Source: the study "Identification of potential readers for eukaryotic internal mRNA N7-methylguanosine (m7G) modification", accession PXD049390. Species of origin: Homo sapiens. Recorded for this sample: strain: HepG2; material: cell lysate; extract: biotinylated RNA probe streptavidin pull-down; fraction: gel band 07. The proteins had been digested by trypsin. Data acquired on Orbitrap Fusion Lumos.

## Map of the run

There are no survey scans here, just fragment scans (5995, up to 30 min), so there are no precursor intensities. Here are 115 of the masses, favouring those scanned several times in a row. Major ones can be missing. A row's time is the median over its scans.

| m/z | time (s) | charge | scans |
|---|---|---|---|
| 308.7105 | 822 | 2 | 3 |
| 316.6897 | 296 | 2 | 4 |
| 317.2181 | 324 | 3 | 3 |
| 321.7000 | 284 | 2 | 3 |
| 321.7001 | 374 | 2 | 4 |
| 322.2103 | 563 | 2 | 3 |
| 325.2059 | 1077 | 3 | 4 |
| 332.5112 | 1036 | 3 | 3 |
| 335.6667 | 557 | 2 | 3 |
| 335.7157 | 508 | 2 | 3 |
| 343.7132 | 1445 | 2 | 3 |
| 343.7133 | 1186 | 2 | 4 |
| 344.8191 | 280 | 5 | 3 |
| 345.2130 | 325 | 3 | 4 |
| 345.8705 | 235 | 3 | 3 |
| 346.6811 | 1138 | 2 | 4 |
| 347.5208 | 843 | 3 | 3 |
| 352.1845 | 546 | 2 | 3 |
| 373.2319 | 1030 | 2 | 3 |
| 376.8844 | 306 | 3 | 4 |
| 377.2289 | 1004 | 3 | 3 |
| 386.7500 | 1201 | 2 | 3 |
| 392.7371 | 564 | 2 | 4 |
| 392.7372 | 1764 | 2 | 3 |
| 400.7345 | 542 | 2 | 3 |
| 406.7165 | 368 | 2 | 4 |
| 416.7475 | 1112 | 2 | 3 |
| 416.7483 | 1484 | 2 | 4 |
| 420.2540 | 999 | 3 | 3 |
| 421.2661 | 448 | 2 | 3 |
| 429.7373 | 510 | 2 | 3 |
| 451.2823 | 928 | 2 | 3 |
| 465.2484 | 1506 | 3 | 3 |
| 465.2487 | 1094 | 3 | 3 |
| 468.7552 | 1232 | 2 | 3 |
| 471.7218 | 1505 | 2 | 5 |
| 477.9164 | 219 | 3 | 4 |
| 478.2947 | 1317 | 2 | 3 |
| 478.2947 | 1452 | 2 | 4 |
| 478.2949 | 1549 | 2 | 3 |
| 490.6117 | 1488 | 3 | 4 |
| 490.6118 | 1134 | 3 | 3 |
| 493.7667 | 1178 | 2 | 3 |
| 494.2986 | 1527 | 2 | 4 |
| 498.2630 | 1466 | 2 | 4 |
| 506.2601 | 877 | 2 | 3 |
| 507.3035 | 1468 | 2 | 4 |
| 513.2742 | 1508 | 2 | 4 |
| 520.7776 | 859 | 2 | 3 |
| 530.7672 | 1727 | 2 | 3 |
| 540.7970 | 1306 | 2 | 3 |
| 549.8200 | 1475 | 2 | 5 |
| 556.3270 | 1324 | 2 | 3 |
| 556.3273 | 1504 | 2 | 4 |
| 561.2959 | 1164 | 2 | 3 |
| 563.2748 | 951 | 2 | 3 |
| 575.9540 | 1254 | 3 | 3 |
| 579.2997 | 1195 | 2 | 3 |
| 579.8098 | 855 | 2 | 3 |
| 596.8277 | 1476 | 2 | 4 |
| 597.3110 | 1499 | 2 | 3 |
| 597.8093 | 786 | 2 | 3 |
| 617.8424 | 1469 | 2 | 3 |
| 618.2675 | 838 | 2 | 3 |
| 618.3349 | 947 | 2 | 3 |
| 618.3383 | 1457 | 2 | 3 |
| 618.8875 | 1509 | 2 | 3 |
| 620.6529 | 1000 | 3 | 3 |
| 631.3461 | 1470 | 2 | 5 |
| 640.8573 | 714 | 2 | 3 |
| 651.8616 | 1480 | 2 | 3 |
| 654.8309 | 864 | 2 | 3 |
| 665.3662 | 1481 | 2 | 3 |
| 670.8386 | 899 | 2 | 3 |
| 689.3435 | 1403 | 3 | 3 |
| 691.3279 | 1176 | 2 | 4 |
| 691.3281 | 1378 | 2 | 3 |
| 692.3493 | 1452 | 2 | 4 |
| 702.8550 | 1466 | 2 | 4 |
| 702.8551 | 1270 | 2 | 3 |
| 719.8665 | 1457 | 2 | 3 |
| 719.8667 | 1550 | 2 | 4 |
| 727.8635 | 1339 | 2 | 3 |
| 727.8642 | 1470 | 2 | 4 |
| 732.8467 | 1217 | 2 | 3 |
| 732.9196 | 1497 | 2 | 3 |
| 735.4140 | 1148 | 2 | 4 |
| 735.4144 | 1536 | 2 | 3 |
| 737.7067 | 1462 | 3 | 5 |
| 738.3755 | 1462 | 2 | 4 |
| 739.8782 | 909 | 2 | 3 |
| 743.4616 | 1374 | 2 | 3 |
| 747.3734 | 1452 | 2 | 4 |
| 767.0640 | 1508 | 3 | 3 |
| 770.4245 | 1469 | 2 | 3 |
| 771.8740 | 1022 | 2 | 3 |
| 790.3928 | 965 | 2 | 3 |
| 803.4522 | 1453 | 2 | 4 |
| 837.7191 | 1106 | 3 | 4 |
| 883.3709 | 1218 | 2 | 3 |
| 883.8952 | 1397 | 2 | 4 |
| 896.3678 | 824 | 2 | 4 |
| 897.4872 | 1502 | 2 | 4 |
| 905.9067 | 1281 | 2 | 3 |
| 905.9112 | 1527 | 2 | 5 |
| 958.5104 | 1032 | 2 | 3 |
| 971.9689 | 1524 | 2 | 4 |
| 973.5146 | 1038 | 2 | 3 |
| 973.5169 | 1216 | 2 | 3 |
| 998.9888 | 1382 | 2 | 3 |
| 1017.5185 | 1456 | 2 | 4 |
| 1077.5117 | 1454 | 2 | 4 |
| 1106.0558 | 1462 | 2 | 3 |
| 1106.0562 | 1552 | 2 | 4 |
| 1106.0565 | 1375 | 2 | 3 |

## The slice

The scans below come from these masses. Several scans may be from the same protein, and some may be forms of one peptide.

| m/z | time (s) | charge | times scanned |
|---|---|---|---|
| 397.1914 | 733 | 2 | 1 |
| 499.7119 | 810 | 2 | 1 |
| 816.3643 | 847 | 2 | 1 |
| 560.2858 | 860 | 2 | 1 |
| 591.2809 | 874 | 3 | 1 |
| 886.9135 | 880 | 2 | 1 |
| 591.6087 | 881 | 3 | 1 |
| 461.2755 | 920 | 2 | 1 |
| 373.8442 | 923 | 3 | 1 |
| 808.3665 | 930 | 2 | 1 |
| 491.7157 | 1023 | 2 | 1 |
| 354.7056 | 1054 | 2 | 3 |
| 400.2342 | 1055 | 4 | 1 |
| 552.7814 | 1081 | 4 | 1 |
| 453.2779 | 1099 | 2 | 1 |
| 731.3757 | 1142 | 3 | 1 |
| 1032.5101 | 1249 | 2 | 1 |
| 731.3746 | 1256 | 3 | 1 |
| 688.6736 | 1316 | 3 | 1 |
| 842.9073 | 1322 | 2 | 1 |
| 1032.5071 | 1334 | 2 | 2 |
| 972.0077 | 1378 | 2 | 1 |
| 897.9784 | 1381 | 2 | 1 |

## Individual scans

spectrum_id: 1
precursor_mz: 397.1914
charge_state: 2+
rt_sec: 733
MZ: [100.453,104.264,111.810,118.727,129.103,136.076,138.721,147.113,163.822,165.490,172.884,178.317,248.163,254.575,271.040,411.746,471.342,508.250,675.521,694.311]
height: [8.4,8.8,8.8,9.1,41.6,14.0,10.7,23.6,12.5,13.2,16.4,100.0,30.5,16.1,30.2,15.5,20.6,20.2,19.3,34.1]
Putative peptide: VGEMETK
How sure: very high
Runners-up: -
Source protein: KH domain-containing RNA-binding protein QKI (QKI, Q96PU8)
Peak assignments:
ion	m/z
a2	129.103
y1	147.113
y2	248.163
y4	508.250
y6	694.311

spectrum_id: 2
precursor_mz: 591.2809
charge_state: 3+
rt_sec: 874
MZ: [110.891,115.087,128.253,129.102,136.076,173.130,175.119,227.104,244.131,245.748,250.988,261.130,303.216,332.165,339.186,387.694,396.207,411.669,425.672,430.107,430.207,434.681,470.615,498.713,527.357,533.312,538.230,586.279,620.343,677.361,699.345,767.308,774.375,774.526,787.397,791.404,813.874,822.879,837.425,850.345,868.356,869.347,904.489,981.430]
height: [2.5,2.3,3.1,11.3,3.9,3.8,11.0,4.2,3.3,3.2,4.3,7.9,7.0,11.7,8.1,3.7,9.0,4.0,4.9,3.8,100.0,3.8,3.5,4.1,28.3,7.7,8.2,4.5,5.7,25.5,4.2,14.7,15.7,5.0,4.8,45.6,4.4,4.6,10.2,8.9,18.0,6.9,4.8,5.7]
Putative peptide: KDMYNDTLNGSTEKR
How sure: very high
Runners-up: -
Source protein: KH domain-containing RNA-binding protein QKI (QKI, Q96PU8)
Peak assignments:
ion	m/z
imm Y	136.076
y1	175.119
b2-NH3	227.104
b2	244.131
y2	303.216
y6 2+	339.186
y7-NH3 2+	387.694
y7 2+	396.207
b7-H2O 2+	425.672
b7 2+	434.681
y4	533.312
b4	538.230
y5	620.343
y6	677.361
y12 2+	699.345
b6	767.308
y7-NH3	774.375
y7	791.404
y14-NH3 2+	813.874
b7-H2O	850.345
b7	868.356
y8	904.489
b8	981.430

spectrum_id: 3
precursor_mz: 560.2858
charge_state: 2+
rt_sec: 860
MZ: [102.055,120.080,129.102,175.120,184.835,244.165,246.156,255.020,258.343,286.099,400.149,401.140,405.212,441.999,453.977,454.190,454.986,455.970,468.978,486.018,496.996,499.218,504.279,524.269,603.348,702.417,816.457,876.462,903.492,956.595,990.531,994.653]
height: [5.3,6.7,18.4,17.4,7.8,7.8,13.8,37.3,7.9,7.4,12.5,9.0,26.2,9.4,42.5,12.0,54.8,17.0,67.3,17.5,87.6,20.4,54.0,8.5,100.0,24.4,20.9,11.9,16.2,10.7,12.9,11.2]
Putative peptide: ESSNVVVTER
How sure: very high
Runners-up: -
Source protein: Desmoglein-1 (DSG1, Q02413), a common contaminant
Peak assignments:
ion	m/z
a1	102.055
y1	175.120
b4-H2O	400.149
y3	405.212
b5-H2O	499.218
y4	504.279
y5	603.348
y6	702.417
y7	816.457
y8	903.492
y9	990.531

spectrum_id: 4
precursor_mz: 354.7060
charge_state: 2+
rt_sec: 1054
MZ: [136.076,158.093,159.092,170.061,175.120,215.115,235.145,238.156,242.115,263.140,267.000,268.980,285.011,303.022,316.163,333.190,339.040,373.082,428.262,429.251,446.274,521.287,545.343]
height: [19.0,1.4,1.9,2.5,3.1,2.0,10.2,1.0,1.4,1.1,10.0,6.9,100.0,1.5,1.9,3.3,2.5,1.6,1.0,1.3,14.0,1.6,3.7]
Putative peptide: no peptide assigned

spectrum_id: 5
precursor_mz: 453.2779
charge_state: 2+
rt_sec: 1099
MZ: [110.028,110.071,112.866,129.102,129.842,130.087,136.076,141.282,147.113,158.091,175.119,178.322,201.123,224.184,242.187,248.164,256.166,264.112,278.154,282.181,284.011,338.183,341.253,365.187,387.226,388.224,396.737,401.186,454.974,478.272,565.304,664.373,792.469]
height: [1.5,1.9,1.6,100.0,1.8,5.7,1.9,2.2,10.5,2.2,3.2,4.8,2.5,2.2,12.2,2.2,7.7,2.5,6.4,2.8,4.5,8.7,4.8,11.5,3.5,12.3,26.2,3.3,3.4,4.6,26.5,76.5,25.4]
Putative peptide: IKVSLSMK
How sure: very high
Runners-up: -
Source protein: Zinc finger CCHC domain-containing protein 17 (ZCCHC17, Q9NP64)
Peak assignments:
ion	m/z
y1-H2O	129.102
y1-NH3	130.087
y1	147.113
internal SL	201.123
b2	242.187
y2	278.154
b3	341.253
y3	365.187
internal VSLS	387.226
y7-NH3 2+	388.224
y7 2+	396.737
y4	478.272
y5	565.304
y6	664.373
y7	792.469

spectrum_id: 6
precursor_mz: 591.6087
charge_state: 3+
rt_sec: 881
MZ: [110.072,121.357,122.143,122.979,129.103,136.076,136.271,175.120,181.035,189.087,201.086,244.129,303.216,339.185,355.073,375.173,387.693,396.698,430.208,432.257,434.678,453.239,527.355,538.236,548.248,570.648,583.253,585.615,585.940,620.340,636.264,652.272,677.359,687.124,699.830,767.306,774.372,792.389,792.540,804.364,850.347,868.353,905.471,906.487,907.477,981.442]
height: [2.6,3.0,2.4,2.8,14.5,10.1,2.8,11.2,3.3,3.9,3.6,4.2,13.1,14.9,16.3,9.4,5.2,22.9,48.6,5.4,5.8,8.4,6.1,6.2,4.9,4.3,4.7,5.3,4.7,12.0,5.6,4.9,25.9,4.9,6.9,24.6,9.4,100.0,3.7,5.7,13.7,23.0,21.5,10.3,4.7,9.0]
Compared with scan 2, this peptide measures about 0.98 Da heavier. The peaks in common include that scan's b7, b7 2+, b8, y1, y2, y5, y6 and y6 2+. Moved by the same mass, divided by the ion's charge: scan 2's y7 to 792.389, y7 2+ to 396.698, y8 to 905.471, y12 2+ to 699.830.
Putative peptide: KDMYNDTLN[Deamidated]GSTEKR
How sure: very high
Runners-up: -
Source protein: KH domain-containing RNA-binding protein QKI (QKI, Q96PU8)
Peak assignments:
ion	m/z
imm Y	136.076
y1	175.120
internal ST	189.087
b2	244.129
y2	303.216
y6 2+	339.185
b3	375.173
y7-H2O 2+	387.693
y7 2+	396.698
y3	432.257
b7 2+	434.678
y8 2+	453.239
b4	538.236
precursor-H2O 3+	585.615
precursor-NH3 3+	585.940
y5	620.340
b5	652.272
y6	677.359
y12 2+	699.830
b6	767.306
y7-H2O	774.372
y7	792.389
b7-H2O	850.347
b7	868.353
y8	905.471
b8	981.442

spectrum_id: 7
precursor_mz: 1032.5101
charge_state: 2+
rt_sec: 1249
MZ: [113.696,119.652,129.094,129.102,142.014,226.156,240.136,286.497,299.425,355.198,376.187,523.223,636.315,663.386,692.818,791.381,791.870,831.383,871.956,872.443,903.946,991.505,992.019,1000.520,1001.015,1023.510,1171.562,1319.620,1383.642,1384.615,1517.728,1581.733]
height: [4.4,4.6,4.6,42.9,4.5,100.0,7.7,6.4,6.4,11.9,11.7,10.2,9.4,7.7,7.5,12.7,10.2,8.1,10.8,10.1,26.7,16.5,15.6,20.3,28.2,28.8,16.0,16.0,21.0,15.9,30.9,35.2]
Putative peptide: EKPKPTPDYLMQLM[Oxidation]NDK
How sure: high
Runners-up: -
Source protein: KH domain-containing RNA-binding protein QKI (QKI, Q96PU8)
Peak assignments:
ion	m/z
y1-H2O	129.102
b2-H2O	240.136
b3	355.198
y3	376.187
y4	523.223
y5	636.315
b6-H2O	663.386
y13 2+	791.381
y15-CH4SO 2+	871.956
y15 2+	903.946
precursor-CH4SO 2+	1000.520
precursor-CH4SO 2+ 13C	1001.015
precursor-H2O 2+	1023.510
y9	1171.562
y11	1383.642
y13	1581.733

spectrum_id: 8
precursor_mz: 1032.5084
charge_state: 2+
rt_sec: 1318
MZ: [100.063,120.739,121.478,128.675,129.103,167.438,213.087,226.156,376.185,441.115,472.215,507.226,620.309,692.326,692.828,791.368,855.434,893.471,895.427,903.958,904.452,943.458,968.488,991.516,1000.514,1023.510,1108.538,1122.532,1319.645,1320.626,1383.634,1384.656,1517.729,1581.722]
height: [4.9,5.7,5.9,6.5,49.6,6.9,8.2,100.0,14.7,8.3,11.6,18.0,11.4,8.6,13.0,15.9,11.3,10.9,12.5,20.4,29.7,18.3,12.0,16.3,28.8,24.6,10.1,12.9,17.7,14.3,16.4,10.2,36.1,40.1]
The same precursor as scan 7. A modification may sit on another residue here, which would move the fragments between the two sites. The peaks in common include that scan's y3, y11, y13, y13 2+ and y15 2+.
Putative peptide: EKPKPTPDYLM[Oxidation]QLMNDK
How sure: high
Runners-up: -
Source protein: KH domain-containing RNA-binding protein QKI (QKI, Q96PU8)
Peak assignments:
ion	m/z
y1-H2O	129.103
y3	376.185
y4	507.226
y5	620.309
y11 2+	692.326
y11 2+ 13C	692.828
y13 2+	791.368
b8	893.471
y15-NH3 2+	895.427
y15 2+	903.958
y15 2+ 13C	904.452
precursor-CH4SO 2+	1000.514
precursor-H2O 2+	1023.510
y11	1383.634
y13-CH4SO	1517.729
y13	1581.722

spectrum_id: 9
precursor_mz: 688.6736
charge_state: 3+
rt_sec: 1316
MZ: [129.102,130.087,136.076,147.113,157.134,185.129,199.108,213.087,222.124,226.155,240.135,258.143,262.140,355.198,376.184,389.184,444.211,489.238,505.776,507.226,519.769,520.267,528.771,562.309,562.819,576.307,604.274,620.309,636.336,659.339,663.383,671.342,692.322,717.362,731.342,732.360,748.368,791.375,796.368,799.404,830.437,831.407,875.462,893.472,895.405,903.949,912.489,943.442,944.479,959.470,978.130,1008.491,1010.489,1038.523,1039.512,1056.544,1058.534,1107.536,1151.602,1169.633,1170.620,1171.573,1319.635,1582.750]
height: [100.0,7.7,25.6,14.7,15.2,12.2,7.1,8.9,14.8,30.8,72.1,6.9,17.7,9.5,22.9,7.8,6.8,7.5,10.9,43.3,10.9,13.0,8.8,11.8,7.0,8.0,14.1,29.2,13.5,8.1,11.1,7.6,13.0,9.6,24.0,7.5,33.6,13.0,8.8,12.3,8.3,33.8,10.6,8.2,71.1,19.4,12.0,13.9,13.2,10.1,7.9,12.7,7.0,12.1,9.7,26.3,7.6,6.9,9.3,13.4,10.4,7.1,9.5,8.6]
Same neutral mass as scan 8, at another charge and at about the same time. Shared peaks include that scan's b8, y3, y4, y5, y11 2+, y13 2+ and y15 2+.
Putative peptide: EKPKPTPDYLM[Oxidation]QLMNDK
How sure: very high
Runners-up: -
Source protein: KH domain-containing RNA-binding protein QKI (QKI, Q96PU8)
Peak assignments:
ion	m/z
y1-H2O	129.102
y1-NH3	130.087
imm Y	136.076
y1	147.113
internal PT	199.108
internal PD	213.087
internal KP	226.155
b2-H2O	240.135
b2	258.143
y2	262.140
b3	355.198
y3	376.184
internal LM[Oxidation]Q	389.184
internal PDYL	489.238
y4	507.226
b9-H2O 2+	519.769
b9-NH3 2+	520.267
b9 2+	528.771
b10-H2O 2+	576.307
y5	620.309
internal PKPTPD	636.336
b6-H2O	663.383
y11 2+	692.322
y6-NH3	731.342
y6	748.368
y13 2+	791.375
y7-CH4SO	831.407
b8-H2O	875.462
b8	893.472
y7	895.405
y15 2+	903.949
b16 2+	959.470
y8	1008.491
b9-H2O	1038.523
b9-NH3	1039.512
b9	1056.544
b10-H2O	1151.602
b10	1169.633
y11-CH4SO	1319.635

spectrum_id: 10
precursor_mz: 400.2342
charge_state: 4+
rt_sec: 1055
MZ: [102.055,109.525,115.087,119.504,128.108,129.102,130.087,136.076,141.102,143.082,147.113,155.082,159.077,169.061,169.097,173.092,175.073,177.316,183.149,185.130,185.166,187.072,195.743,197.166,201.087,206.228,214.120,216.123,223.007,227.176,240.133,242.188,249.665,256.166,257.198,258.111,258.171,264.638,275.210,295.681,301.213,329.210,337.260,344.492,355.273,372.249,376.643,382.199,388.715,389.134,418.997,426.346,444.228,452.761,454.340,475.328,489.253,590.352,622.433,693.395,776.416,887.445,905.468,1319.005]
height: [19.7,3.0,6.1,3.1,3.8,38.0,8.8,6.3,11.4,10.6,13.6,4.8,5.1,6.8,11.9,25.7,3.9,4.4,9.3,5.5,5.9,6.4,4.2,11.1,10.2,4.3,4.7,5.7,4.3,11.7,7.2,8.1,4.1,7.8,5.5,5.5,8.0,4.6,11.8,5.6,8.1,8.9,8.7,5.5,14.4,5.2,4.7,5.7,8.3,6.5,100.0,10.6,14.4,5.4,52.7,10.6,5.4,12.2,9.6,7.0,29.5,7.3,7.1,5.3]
Putative peptide: KLLVPAAEGEDSLKK
How sure: very high
Runners-up: -
Source protein: KH domain-containing RNA-binding protein QKI (QKI, Q96PU8)
Peak assignments:
ion	m/z
imm E	102.055
y1-H2O	129.102
y1-NH3	130.087
y1	147.113
internal PAA	240.133
b2	242.188
y2-H2O	257.198
internal AEG	258.111
y2	275.210
y5 2+	295.681
b3-H2O	337.260
b3	355.273
y11 3+	382.199
y7 2+	388.715
internal GEDS	389.134
a4	426.346
y8-H2O 2+	444.228
b4	454.340
y4	475.328
y5	590.352
b6	622.433
y7	776.416
y8-H2O	887.445
y8	905.468

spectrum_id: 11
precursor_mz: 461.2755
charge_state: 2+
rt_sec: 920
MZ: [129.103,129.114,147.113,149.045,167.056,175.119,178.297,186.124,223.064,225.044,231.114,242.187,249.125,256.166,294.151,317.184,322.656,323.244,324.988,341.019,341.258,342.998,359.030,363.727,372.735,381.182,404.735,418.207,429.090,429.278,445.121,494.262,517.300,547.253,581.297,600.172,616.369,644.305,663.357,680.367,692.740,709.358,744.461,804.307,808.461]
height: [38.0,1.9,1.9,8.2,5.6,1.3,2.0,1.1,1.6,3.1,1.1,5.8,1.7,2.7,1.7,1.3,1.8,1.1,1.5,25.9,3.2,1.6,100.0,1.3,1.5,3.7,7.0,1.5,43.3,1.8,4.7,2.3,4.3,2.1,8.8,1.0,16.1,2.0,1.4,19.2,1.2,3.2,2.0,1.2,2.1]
Against scan 5, this peptide measures about 16.00 Da heavier. Recurring here: that scan's b2, b3 and y1. Shifted by that mass: scan 5's y2 to 294.151, y3 to 381.182, y4 to 494.262, y5 to 581.297, y6 to 680.367.
Putative peptide: IKVSLSM[Oxidation]K
How sure: very high
Runners-up: -
Source protein: Zinc finger CCHC domain-containing protein 17 (ZCCHC17, Q9NP64)
Peak assignments:
ion	m/z
y1-H2O	129.103
y1	147.113
b2	242.187
y2	294.151
y3-CH4SO	317.184
b3-H2O	323.244
b3	341.258
y7-CH4SO 2+	372.735
y3	381.182
y7 2+	404.735
precursor-CH4SO 2+	429.278
y4	494.262
y5-CH4SO	517.300
y5	581.297
y6-CH4SO	616.369
y6	680.367
y7-CH4SO	744.461
y7	808.461

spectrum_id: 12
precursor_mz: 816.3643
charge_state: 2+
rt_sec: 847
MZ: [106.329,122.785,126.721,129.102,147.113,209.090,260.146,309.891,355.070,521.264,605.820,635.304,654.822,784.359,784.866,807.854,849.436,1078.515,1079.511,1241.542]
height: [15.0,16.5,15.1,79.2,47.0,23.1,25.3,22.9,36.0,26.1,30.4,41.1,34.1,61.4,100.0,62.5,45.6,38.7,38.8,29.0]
Putative peptide: KDM[Oxidation]YNDTLNGSTEK
How sure: high
Runners-up: -
Source protein: KH domain-containing RNA-binding protein QKI (QKI, Q96PU8)
Peak assignments:
ion	m/z
y1-H2O	129.102
y1	147.113
y5	521.264
y6	635.304
precursor-NH3 2+	807.854
y8	849.436
y10	1078.515
y10 13C	1079.511
y11	1241.542

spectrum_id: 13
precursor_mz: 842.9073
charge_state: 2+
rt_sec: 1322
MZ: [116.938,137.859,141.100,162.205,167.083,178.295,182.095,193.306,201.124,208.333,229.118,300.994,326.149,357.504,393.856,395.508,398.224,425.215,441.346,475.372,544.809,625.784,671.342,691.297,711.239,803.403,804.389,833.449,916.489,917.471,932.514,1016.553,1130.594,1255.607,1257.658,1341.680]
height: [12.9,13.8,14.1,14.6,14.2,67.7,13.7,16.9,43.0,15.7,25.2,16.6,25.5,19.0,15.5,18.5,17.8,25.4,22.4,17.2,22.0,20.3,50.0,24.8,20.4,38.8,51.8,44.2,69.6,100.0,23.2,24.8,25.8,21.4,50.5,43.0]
Putative peptide: DLDPNNVIIEQ[Deamidated]EER
How sure: high
Runners-up: -
Source protein: Zinc finger CCHC domain-containing protein 17 (ZCCHC17, Q9NP64)
Peak assignments:
ion	m/z
a2	201.124
b2	229.118
internal PNN	326.149
y11 2+	671.342
y5	691.297
y6	804.389
y7	917.471
y8	1016.553
y9	1130.594
y11	1341.680

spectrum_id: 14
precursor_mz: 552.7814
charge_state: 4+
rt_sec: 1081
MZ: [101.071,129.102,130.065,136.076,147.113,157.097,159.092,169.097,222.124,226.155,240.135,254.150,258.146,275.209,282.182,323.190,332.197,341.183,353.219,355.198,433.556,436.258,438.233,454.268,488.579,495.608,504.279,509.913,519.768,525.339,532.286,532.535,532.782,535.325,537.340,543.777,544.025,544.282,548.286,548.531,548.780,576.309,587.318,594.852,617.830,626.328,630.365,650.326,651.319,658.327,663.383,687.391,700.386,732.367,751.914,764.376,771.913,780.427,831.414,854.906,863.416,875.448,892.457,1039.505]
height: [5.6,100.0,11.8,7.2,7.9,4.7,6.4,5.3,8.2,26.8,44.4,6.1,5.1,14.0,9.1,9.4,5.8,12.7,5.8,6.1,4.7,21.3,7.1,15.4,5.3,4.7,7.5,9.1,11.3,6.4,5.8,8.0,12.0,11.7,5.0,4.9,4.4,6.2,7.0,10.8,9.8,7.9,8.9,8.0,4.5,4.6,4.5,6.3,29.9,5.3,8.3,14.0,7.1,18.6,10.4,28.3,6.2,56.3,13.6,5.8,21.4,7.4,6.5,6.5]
Relative to scan 9, this peptide measures about 144.10 Da heavier. Shared peaks include scan 9's b2, b3 and y1. Shifted by that mass, divided by the ion's charge: that scan's y4 to 651.319 (y5 here), y6 to 892.457 (y7 here), y7 to 1039.505 (y8 here), y13 2+ to 863.416 (y14 2+ here).
Putative peptide: EKPKPTPDYLM[Oxidation]QLM[Oxidation]NDKK
How sure: very high
Runners-up: -
Source protein: KH domain-containing RNA-binding protein QKI (QKI, Q96PU8)
Peak assignments:
ion	m/z
imm Q	101.071
y1-H2O	129.102
imm Y	136.076
y1	147.113
b3-H2O 2+	169.097
b2-H2O	240.135
b2	258.146
y2	275.209
b6-H2O 2+	332.197
b3	355.198
b8-H2O 2+	438.233
y4	504.279
y12 3+	509.913
b9-H2O 2+	519.768
precursor-H2O 4+	548.286
precursor-NH3 4+	548.531
precursor-NH3 4+ 13C	548.780
b10-H2O 2+	576.309
y5-CH4SO	587.318
y10-CH4SO 2+	626.328
b11-NH3 2+	650.326
y5	651.319
y10 2+	658.327
b6-H2O	663.383
y14-CH4SO 2+	831.414
y14-NH3 2+	854.906
y14 2+	863.416
y7	892.457
y8	1039.505

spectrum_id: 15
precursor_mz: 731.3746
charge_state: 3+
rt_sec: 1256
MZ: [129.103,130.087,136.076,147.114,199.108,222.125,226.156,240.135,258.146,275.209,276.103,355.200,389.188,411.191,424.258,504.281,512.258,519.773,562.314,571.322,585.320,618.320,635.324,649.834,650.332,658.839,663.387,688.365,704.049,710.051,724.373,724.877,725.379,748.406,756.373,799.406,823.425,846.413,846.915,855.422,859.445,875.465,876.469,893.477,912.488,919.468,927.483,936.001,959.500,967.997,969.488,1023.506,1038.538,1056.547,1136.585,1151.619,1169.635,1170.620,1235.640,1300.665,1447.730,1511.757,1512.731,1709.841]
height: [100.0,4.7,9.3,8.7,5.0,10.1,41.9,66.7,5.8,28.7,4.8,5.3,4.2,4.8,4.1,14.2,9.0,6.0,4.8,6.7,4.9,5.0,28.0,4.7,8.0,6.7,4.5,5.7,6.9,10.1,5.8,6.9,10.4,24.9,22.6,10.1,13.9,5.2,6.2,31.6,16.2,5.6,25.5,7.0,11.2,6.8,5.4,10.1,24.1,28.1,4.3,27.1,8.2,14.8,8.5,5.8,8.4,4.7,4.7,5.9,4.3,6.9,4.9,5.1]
Compared with scan 14, this peptide measures about 15.99 Da lighter. Shared peaks include that scan's b2, b3, y1, y2 and y4. Shifted by that mass, divided by the ion's charge: scan 14's y5 to 635.324, y7 to 876.469, y8 to 1023.506, y10 2+ to 650.332, y14 2+ to 855.422.
Putative peptide: EKPKPTPDYLM[Oxidation]QLMNDKK
How sure: very high
Runners-up: -
Source protein: KH domain-containing RNA-binding protein QKI (QKI, Q96PU8)
Peak assignments:
ion	m/z
y1-H2O	129.103
y1-NH3	130.087
imm Y	136.076
y1	147.114
internal PT	199.108
internal KP	226.156
b2-H2O	240.135
b2	258.146
y2	275.209
internal M[Oxidation]Q	276.103
b3	355.200
internal LM[Oxidation]Q	389.188
internal PTPD	411.191
internal PKPT	424.258
y4	504.281
y8 2+	512.258
b9-H2O 2+	519.773
b10 2+	585.320
y5	635.324
b11-H2O 2+	649.834
y10 2+	650.332
b11 2+	658.839
b6-H2O	663.387
y17 3+	688.365
precursor-CH4SO 3+	710.051
y12-CH4SO 2+	724.373
y12-CH4SO 2+ 13C	724.877
precursor-H2O 3+	725.379
y6	748.406
y12 2+	756.373
y14-CH4SO 2+	823.425
y14-H2O 2+	846.413
y14-NH3 2+	846.915
y14 2+	855.422
y7-NH3	859.445
b8-H2O	875.465
y7	876.469
b8	893.477
y15 2+	919.468
y16-CH4SO 2+	936.001
y8-CH4SO	959.500
y16 2+	967.997
y8	1023.506
b9-H2O	1038.538
b9	1056.547
y9	1136.585
b10-H2O	1151.619
b10	1169.635
y12-CH4SO	1447.730
y14	1709.841

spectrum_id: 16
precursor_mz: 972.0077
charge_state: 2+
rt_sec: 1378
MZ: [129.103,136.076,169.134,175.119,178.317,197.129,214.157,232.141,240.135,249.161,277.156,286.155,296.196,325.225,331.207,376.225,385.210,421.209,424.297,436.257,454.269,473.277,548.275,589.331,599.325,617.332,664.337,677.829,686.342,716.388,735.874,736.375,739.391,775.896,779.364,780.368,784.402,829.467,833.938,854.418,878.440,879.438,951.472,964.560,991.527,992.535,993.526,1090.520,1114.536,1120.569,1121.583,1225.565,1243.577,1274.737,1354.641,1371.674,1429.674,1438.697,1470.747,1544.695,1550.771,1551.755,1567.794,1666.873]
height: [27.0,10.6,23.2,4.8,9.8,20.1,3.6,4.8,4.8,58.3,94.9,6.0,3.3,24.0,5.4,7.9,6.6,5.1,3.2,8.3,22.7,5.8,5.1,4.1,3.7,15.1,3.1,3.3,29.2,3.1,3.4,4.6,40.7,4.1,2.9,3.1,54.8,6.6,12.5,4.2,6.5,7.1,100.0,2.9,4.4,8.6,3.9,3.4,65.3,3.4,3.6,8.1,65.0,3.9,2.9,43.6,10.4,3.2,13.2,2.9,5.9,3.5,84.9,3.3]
Putative peptide: LYVPVKEYPDFNFVGR
How sure: very high
Runners-up: -
Source protein: KH domain-containing RNA-binding protein QKI (QKI, Q96PU8)
Peak assignments:
ion	m/z
imm Y	136.076
internal VP-CO	169.134
y1	175.119
internal VP	197.129
y2	232.141
a2	249.161
b2	277.156
internal VPV	296.196
internal PVK	325.225
y3	331.207
b3	376.225
internal KEY	421.209
internal VPVK	424.297
internal PVKE	454.269
b4	473.277
internal PVKEY	617.332
y11-NH3 2+	677.829
y11 2+	686.342
y12 2+	735.874
y12 2+ 13C	736.375
y6	739.391
y13 2+	784.402
y14 2+	833.938
y7	854.418
y8	951.472
y9	1114.536
y10-H2O	1225.565
y10	1243.577
y11-NH3	1354.641
y11	1371.674
y12	1470.747
y13-NH3	1550.771
y13	1567.794
y14	1666.873

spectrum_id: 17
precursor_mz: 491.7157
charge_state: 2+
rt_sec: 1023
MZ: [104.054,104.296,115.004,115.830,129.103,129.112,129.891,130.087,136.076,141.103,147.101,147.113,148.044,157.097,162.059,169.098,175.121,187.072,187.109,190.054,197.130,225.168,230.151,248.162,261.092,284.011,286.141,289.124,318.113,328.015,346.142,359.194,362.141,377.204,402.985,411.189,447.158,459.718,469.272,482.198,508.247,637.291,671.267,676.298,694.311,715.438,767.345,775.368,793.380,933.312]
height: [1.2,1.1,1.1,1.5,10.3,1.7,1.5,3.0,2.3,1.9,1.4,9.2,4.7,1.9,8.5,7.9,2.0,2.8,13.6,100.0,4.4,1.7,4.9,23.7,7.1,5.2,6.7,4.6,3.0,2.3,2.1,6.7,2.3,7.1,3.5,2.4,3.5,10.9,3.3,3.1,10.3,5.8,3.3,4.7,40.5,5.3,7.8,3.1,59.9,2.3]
Against scan 1, the neutral mass is about 189.05 Da heavier. Shared peaks include scan 1's y1, y2, y4 and y6.
Putative peptide: [Acetyl]-M[Oxidation]VGEMETK
How sure: very high
Runners-up: -
Source protein: KH domain-containing RNA-binding protein QKI (QKI, Q96PU8)
Peak assignments:
ion	m/z
imm M	104.054
y1-H2O	129.103
y1-NH3	130.087
y1	147.113
internal VG	157.097
a1	162.059
internal GE	187.072
b1	190.054
y2-H2O	230.151
y2	248.162
internal EM	261.092
internal VGE	286.141
b2	289.124
internal GEM	318.113
b3	346.142
y3-H2O	359.194
internal MET	362.141
y3	377.204
b4-CH4SO	411.189
internal GEME	447.158
precursor-CH4SO 2+	459.718
y4	508.247
y5	637.291
y6-H2O	676.298
y6	694.311
y7-H2O	775.368
y7	793.380

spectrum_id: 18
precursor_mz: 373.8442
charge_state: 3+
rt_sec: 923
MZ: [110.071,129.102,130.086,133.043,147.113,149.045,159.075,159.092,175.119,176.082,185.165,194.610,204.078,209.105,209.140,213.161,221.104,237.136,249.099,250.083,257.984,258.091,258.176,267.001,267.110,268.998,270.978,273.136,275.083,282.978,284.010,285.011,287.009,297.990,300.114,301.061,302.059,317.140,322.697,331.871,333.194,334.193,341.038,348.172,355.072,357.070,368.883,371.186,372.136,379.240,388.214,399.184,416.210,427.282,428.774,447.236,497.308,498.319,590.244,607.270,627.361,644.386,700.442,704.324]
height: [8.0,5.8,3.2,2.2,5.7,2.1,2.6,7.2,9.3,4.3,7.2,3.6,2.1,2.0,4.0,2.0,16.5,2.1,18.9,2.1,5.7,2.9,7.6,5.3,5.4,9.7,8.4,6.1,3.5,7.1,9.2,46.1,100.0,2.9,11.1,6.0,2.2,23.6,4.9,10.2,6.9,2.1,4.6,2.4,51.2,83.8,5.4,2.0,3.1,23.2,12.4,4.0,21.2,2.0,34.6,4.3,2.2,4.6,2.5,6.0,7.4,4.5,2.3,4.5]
Putative peptide: C[Carbamidomethyl]RVPC[Carbamidomethyl]NWK
How sure: very high
Runners-up: -
Source protein: Midkine (MDK, P21741)
Peak assignments:
ion	m/z
y1-H2O	129.102
y1-NH3	130.086
a1	133.043
y1	147.113
b2 2+	159.075
imm W	159.092
b2-NH3	300.114
b2	317.140
y2	333.194
a3	388.214
b3-NH3	399.184
b3	416.210
y3	447.236
y4-NH3	590.244
y4	607.270
y5	704.324

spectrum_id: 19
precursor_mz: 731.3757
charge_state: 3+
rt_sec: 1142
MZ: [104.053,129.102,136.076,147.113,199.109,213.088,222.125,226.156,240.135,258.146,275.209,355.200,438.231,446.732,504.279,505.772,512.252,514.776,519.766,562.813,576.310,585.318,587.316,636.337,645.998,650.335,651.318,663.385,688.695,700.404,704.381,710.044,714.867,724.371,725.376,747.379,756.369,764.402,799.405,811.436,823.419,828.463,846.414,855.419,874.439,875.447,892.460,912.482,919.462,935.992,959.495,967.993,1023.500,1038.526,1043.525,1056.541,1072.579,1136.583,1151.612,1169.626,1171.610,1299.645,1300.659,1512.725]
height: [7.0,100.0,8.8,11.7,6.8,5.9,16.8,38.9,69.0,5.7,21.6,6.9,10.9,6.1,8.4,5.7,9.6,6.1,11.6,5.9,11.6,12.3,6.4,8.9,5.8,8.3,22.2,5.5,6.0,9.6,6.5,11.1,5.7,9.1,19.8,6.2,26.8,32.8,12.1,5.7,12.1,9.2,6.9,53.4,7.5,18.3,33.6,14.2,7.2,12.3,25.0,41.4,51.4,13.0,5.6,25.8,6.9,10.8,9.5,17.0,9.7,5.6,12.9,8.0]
The same precursor as scan 15, but 2 min earlier. A modification may sit on another residue here, which would move the fragments between the two sites. Recurring here: scan 15's y4, y8, y8 2+, y9, y12 2+, y14 2+, y15 2+ and y16 2+.
Putative peptide: EKPKPTPDYLMQLM[Oxidation]NDKK
How sure: very high
Runners-up: -
Source protein: KH domain-containing RNA-binding protein QKI (QKI, Q96PU8)
Peak assignments:
ion	m/z
imm M	104.053
y1-H2O	129.102
imm Y	136.076
y1	147.113
internal PT	199.109
internal PD	213.088
internal KP	226.156
b2-H2O	240.135
b2	258.146
y2	275.209
b3	355.200
y7 2+	446.732
y4	504.279
y8 2+	512.252
b9-H2O 2+	519.766
b10-H2O 2+	576.310
b10 2+	585.318
y5-CH4SO	587.316
internal PKPTPD	636.337
y5	651.318
b6-H2O	663.385
y6-CH4SO	700.404
precursor-CH4SO 3+	710.044
b12 2+	714.867
y12-CH4SO 2+	724.371
precursor-H2O 3+	725.376
y6-NH3	747.379
y12 2+	756.369
y6	764.402
y14-CH4SO 2+	823.419
y7-CH4SO	828.463
y14-H2O 2+	846.414
y14 2+	855.419
y7	892.460
y15 2+	919.462
y16-CH4SO 2+	935.992
y8-CH4SO	959.495
y16 2+	967.993
y8	1023.500
b9-H2O	1038.526
b9	1056.541
y9-CH4SO	1072.579
y9	1136.583
b10-H2O	1151.612
b10	1169.626
y10	1299.645
b11	1300.659

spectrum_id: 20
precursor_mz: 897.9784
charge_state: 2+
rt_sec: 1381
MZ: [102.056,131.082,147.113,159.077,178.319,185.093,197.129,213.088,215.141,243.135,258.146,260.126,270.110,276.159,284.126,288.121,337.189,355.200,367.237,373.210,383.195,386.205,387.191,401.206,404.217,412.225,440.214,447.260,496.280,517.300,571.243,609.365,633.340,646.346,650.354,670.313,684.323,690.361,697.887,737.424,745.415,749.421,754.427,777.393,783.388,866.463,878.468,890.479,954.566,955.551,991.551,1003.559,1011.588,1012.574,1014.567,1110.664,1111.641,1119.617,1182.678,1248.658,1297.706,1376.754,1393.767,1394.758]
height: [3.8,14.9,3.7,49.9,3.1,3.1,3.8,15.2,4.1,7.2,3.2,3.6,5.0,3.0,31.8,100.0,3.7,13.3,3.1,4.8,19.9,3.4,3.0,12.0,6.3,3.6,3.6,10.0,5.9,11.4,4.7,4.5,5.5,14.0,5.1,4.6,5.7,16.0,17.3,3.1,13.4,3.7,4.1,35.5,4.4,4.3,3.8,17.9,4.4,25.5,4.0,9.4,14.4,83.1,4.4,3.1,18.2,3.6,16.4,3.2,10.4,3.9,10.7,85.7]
Putative peptide: SAELPDAVGPIVQ[Deamidated]LQEK
How sure: very high
Runners-up: -
Source protein: KH domain-containing RNA-binding protein QKI (QKI, Q96PU8)
Peak assignments:
ion	m/z
imm E	102.056
a2	131.082
y1	147.113
b2	159.077
internal PD-CO	185.093
internal PD	213.088
internal EL-CO	215.141
internal EL	243.135
y2-H2O	258.146
a3	260.126
b3-H2O	270.110
y2	276.159
internal PDA	284.126
b3	288.121
internal VGPI	367.237
a4	373.210
b4-H2O	383.195
y3-H2O	386.205
y3-NH3	387.191
b4	401.206
y3	404.217
internal PDAVG	440.214
y4	517.300
y5	646.346
b7	684.323
y13 2+	697.887
y6	745.415
y14 2+	754.427
b8	783.388
y8	955.551
y9	1012.574
y10	1111.641
y11	1182.678
y12	1297.706
y13-H2O	1376.754
y13	1394.758

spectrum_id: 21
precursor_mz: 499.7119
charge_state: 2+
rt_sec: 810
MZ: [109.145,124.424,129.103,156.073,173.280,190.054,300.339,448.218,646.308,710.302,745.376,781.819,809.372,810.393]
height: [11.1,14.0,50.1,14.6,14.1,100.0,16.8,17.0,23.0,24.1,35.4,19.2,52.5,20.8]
Compared with scan 17, this peptide measures about 15.99 Da heavier. The peaks in common include scan 17's b1. Shifted by that mass: scan 17's y6 to 710.302, y7 to 809.372.
Putative peptide: [Acetyl]-M[Oxidation]VGEM[Oxidation]ETK
How sure: high
Runners-up: -
Source protein: KH domain-containing RNA-binding protein QKI (QKI, Q96PU8)
Peak assignments:
ion	m/z
y1-H2O	129.103
b1	190.054
y6-CH4SO	646.308
y6	710.302
y7-CH4SO	745.376
y7	809.372

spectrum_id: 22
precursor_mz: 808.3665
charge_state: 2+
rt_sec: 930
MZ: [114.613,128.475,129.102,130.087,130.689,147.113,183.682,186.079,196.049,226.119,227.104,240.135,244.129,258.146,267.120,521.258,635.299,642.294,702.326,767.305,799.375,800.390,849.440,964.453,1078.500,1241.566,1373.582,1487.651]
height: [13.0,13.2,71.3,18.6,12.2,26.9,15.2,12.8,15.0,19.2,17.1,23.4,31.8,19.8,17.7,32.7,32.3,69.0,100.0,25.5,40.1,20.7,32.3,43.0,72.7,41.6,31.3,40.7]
Against scan 12, this peptide measures about 16.00 Da lighter. Shared peaks include scan 12's y1, y5, y6, y8, y10 and y11.
Putative peptide: KDMYNDTLNGSTEK
How sure: very high
Runners-up: -
Source protein: KH domain-containing RNA-binding protein QKI (QKI, Q96PU8)
Peak assignments:
ion	m/z
y1-H2O	129.102
y1-NH3	130.087
y1	147.113
b2-H2O	226.119
b2-NH3	227.104
b2	244.129
y2-H2O	258.146
y5	521.258
y6	635.299
b6	767.305
precursor-H2O 2+	799.375
y8	849.440
y9	964.453
y10	1078.500
y11	1241.566
y13	1487.651

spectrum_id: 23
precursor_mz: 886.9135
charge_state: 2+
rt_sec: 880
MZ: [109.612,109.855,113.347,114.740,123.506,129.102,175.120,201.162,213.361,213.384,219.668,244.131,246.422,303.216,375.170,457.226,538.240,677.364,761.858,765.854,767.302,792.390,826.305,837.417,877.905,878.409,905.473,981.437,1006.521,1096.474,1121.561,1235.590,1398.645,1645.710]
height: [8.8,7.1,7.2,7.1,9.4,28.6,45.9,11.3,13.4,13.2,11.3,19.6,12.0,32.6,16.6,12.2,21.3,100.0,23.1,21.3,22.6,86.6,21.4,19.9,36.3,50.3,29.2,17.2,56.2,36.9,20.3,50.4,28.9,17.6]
The same neutral mass as scan 6, in a different charge state and at about the same time. Recurring here: scan 6's b4, b6, b8, y1, y2, y6, y7 and y8.
Putative peptide: KDMYNDTLN[Deamidated]GSTEKR
How sure: very high
Runners-up: -
Source protein: KH domain-containing RNA-binding protein QKI (QKI, Q96PU8)
Peak assignments:
ion	m/z
y1	175.120
b2	244.131
y2	303.216
b3	375.170
b4	538.240
y6	677.364
b6	767.302
y7	792.390
precursor-H2O 2+	877.905
precursor-NH3 2+	878.409
y8	905.473
b8	981.437
y9	1006.521
b9	1096.474
y10	1121.561
y11	1235.590
y12	1398.645

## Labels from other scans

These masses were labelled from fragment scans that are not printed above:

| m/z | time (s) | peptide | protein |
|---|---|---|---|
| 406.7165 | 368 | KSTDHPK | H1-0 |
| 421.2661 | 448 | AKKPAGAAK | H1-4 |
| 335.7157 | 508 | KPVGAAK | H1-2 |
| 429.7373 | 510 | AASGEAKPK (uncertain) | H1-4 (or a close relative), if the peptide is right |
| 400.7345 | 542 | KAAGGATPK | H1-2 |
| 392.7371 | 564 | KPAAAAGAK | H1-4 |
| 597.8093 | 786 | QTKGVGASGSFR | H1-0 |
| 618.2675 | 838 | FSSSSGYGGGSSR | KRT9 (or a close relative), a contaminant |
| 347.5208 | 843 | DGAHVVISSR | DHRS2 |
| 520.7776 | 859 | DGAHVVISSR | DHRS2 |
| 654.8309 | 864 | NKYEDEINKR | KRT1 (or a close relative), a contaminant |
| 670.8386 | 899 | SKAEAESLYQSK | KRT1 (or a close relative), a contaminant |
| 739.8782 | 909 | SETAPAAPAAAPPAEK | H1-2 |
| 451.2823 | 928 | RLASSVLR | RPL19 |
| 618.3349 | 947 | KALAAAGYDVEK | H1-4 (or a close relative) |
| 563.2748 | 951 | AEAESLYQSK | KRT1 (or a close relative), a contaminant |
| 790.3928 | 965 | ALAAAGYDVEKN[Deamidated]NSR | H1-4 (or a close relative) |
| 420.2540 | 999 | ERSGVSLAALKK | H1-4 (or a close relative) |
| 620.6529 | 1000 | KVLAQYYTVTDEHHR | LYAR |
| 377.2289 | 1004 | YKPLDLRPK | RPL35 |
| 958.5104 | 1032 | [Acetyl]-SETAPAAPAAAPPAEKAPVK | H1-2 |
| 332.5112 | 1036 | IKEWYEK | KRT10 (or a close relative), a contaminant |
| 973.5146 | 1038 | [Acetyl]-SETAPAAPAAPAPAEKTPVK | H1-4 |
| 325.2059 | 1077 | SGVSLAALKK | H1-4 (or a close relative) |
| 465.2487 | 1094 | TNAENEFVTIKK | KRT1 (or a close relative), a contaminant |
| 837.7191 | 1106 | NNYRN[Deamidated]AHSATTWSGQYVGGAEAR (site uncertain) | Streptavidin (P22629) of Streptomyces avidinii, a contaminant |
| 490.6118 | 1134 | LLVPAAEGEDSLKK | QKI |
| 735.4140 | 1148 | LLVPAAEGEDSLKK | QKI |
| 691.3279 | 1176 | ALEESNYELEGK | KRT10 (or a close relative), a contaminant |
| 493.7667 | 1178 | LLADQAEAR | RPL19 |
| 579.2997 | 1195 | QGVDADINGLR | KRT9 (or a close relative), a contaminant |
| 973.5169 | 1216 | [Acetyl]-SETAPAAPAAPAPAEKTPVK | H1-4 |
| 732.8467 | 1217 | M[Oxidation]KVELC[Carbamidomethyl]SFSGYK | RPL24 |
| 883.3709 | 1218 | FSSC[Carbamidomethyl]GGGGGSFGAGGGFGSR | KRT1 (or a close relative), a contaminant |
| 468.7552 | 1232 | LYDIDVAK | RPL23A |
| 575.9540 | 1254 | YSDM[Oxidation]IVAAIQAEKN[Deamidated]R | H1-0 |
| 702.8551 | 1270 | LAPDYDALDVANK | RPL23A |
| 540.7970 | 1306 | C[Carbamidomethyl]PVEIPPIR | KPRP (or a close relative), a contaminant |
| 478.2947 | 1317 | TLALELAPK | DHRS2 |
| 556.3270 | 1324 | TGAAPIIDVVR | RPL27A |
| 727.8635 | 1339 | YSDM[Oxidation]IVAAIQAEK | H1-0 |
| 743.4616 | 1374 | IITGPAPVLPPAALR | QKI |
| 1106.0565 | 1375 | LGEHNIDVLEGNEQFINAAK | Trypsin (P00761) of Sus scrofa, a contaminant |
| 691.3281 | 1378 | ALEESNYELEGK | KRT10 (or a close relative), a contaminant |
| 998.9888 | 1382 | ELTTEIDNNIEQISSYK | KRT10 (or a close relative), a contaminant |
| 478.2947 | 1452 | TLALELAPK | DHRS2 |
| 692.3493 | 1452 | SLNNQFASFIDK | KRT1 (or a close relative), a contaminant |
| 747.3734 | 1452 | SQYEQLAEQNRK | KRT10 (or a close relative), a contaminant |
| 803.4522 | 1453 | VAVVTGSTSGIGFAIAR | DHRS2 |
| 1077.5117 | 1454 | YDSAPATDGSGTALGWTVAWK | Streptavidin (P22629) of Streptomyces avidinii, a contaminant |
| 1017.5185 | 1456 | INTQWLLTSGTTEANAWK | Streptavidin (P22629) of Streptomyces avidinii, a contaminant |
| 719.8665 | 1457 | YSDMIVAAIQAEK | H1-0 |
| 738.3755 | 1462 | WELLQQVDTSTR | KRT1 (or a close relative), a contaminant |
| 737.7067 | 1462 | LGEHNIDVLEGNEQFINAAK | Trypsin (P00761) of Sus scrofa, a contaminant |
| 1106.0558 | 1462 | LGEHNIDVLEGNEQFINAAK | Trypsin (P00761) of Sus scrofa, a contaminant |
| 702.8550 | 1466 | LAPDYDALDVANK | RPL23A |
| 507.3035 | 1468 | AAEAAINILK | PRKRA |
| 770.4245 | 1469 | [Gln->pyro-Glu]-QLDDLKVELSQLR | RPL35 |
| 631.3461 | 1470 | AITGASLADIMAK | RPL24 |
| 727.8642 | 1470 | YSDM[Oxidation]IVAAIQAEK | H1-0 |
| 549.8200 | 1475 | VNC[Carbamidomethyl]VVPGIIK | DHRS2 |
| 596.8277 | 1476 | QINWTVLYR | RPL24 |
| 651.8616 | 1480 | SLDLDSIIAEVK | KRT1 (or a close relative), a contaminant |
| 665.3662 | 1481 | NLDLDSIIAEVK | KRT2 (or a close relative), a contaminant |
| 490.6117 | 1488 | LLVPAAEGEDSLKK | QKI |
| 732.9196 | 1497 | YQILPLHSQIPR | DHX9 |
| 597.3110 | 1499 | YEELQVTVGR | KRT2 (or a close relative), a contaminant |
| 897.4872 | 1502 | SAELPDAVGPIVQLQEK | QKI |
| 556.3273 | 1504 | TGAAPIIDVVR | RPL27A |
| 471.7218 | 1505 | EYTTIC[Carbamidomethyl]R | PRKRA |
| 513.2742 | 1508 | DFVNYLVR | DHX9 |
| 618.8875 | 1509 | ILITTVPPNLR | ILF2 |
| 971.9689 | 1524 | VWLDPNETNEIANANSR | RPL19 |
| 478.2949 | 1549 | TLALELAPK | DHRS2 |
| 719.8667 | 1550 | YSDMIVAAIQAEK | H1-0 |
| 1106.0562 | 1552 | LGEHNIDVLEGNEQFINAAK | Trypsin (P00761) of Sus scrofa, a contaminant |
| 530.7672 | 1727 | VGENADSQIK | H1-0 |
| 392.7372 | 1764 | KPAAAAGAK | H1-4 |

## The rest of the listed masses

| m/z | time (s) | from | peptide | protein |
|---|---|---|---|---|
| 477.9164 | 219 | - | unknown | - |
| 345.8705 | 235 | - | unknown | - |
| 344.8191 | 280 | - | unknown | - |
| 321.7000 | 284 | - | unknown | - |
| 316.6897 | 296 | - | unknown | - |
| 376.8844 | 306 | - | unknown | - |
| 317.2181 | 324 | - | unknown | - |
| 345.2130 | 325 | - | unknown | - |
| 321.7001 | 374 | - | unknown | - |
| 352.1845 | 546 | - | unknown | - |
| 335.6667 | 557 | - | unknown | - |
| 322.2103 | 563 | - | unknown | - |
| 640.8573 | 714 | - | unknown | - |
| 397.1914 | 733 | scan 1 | VGEMETK | QKI |
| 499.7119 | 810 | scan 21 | [Acetyl]-M[Oxidation]VGEM[Oxidation]ETK | QKI |
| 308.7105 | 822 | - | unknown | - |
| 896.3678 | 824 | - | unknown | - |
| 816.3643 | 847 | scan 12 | KDM[Oxidation]YNDTLNGSTEK | QKI |
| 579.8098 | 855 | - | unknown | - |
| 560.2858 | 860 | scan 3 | ESSNVVVTER | DSG1, a contaminant |
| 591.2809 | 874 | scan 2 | KDMYNDTLNGSTEKR | QKI |
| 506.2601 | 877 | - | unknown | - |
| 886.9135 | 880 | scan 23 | KDMYNDTLN[Deamidated]GSTEKR | QKI |
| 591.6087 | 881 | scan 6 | KDMYNDTLN[Deamidated]GSTEKR | QKI |
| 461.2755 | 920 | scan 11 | IKVSLSM[Oxidation]K | ZCCHC17 |
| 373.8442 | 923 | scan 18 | C[Carbamidomethyl]RVPC[Carbamidomethyl]NWK | MDK |
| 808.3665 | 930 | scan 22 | KDMYNDTLNGSTEK | QKI |
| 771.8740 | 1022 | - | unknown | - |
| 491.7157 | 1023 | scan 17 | [Acetyl]-M[Oxidation]VGEMETK | QKI |
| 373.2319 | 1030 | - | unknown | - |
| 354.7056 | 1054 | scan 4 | unknown | - |
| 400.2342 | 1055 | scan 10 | KLLVPAAEGEDSLKK | QKI |
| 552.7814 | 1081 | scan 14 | EKPKPTPDYLM[Oxidation]QLM[Oxidation]NDKK | QKI |
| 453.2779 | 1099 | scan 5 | IKVSLSMK | ZCCHC17 |
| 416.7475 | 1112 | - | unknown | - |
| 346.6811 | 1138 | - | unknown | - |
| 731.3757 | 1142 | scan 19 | EKPKPTPDYLMQLM[Oxidation]NDKK | QKI |
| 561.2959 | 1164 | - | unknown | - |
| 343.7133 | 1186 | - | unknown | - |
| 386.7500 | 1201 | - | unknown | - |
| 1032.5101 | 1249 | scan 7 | EKPKPTPDYLMQLM[Oxidation]NDK | QKI |
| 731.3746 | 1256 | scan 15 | EKPKPTPDYLM[Oxidation]QLMNDKK | QKI |
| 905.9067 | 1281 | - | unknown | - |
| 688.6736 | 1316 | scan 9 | EKPKPTPDYLM[Oxidation]QLMNDK | QKI |
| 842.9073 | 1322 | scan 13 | DLDPNNVIIEQ[Deamidated]EER | ZCCHC17 |
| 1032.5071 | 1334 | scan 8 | EKPKPTPDYLM[Oxidation]QLMNDK | QKI |
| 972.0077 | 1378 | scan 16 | LYVPVKEYPDFNFVGR | QKI |
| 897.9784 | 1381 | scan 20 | SAELPDAVGPIVQ[Deamidated]LQEK | QKI |
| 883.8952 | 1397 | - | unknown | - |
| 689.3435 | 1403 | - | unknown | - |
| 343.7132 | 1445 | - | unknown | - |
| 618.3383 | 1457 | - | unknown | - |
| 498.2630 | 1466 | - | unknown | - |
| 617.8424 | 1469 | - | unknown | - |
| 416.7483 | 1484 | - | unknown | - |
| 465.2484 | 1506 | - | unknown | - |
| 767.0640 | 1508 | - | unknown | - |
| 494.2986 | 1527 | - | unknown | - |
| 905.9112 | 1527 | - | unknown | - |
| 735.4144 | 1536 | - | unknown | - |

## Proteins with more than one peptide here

- Scans 1, 2, 6, 7, 8, 9, 10, 12, 14, 15, 16, 17, 19, 20, 21, 22 and 23: 9 peptides of KH domain-containing RNA-binding protein QKI (QKI, Q96PU8). These scans cover residues 1-26, 54-101 and 177-191 of its 341 residues.
- Scans 5, 11 and 13: 2 peptides of Zinc finger CCHC domain-containing protein 17 (ZCCHC17, Q9NP64). These scans cover residues 81-88 and 97-110 of its 241 residues.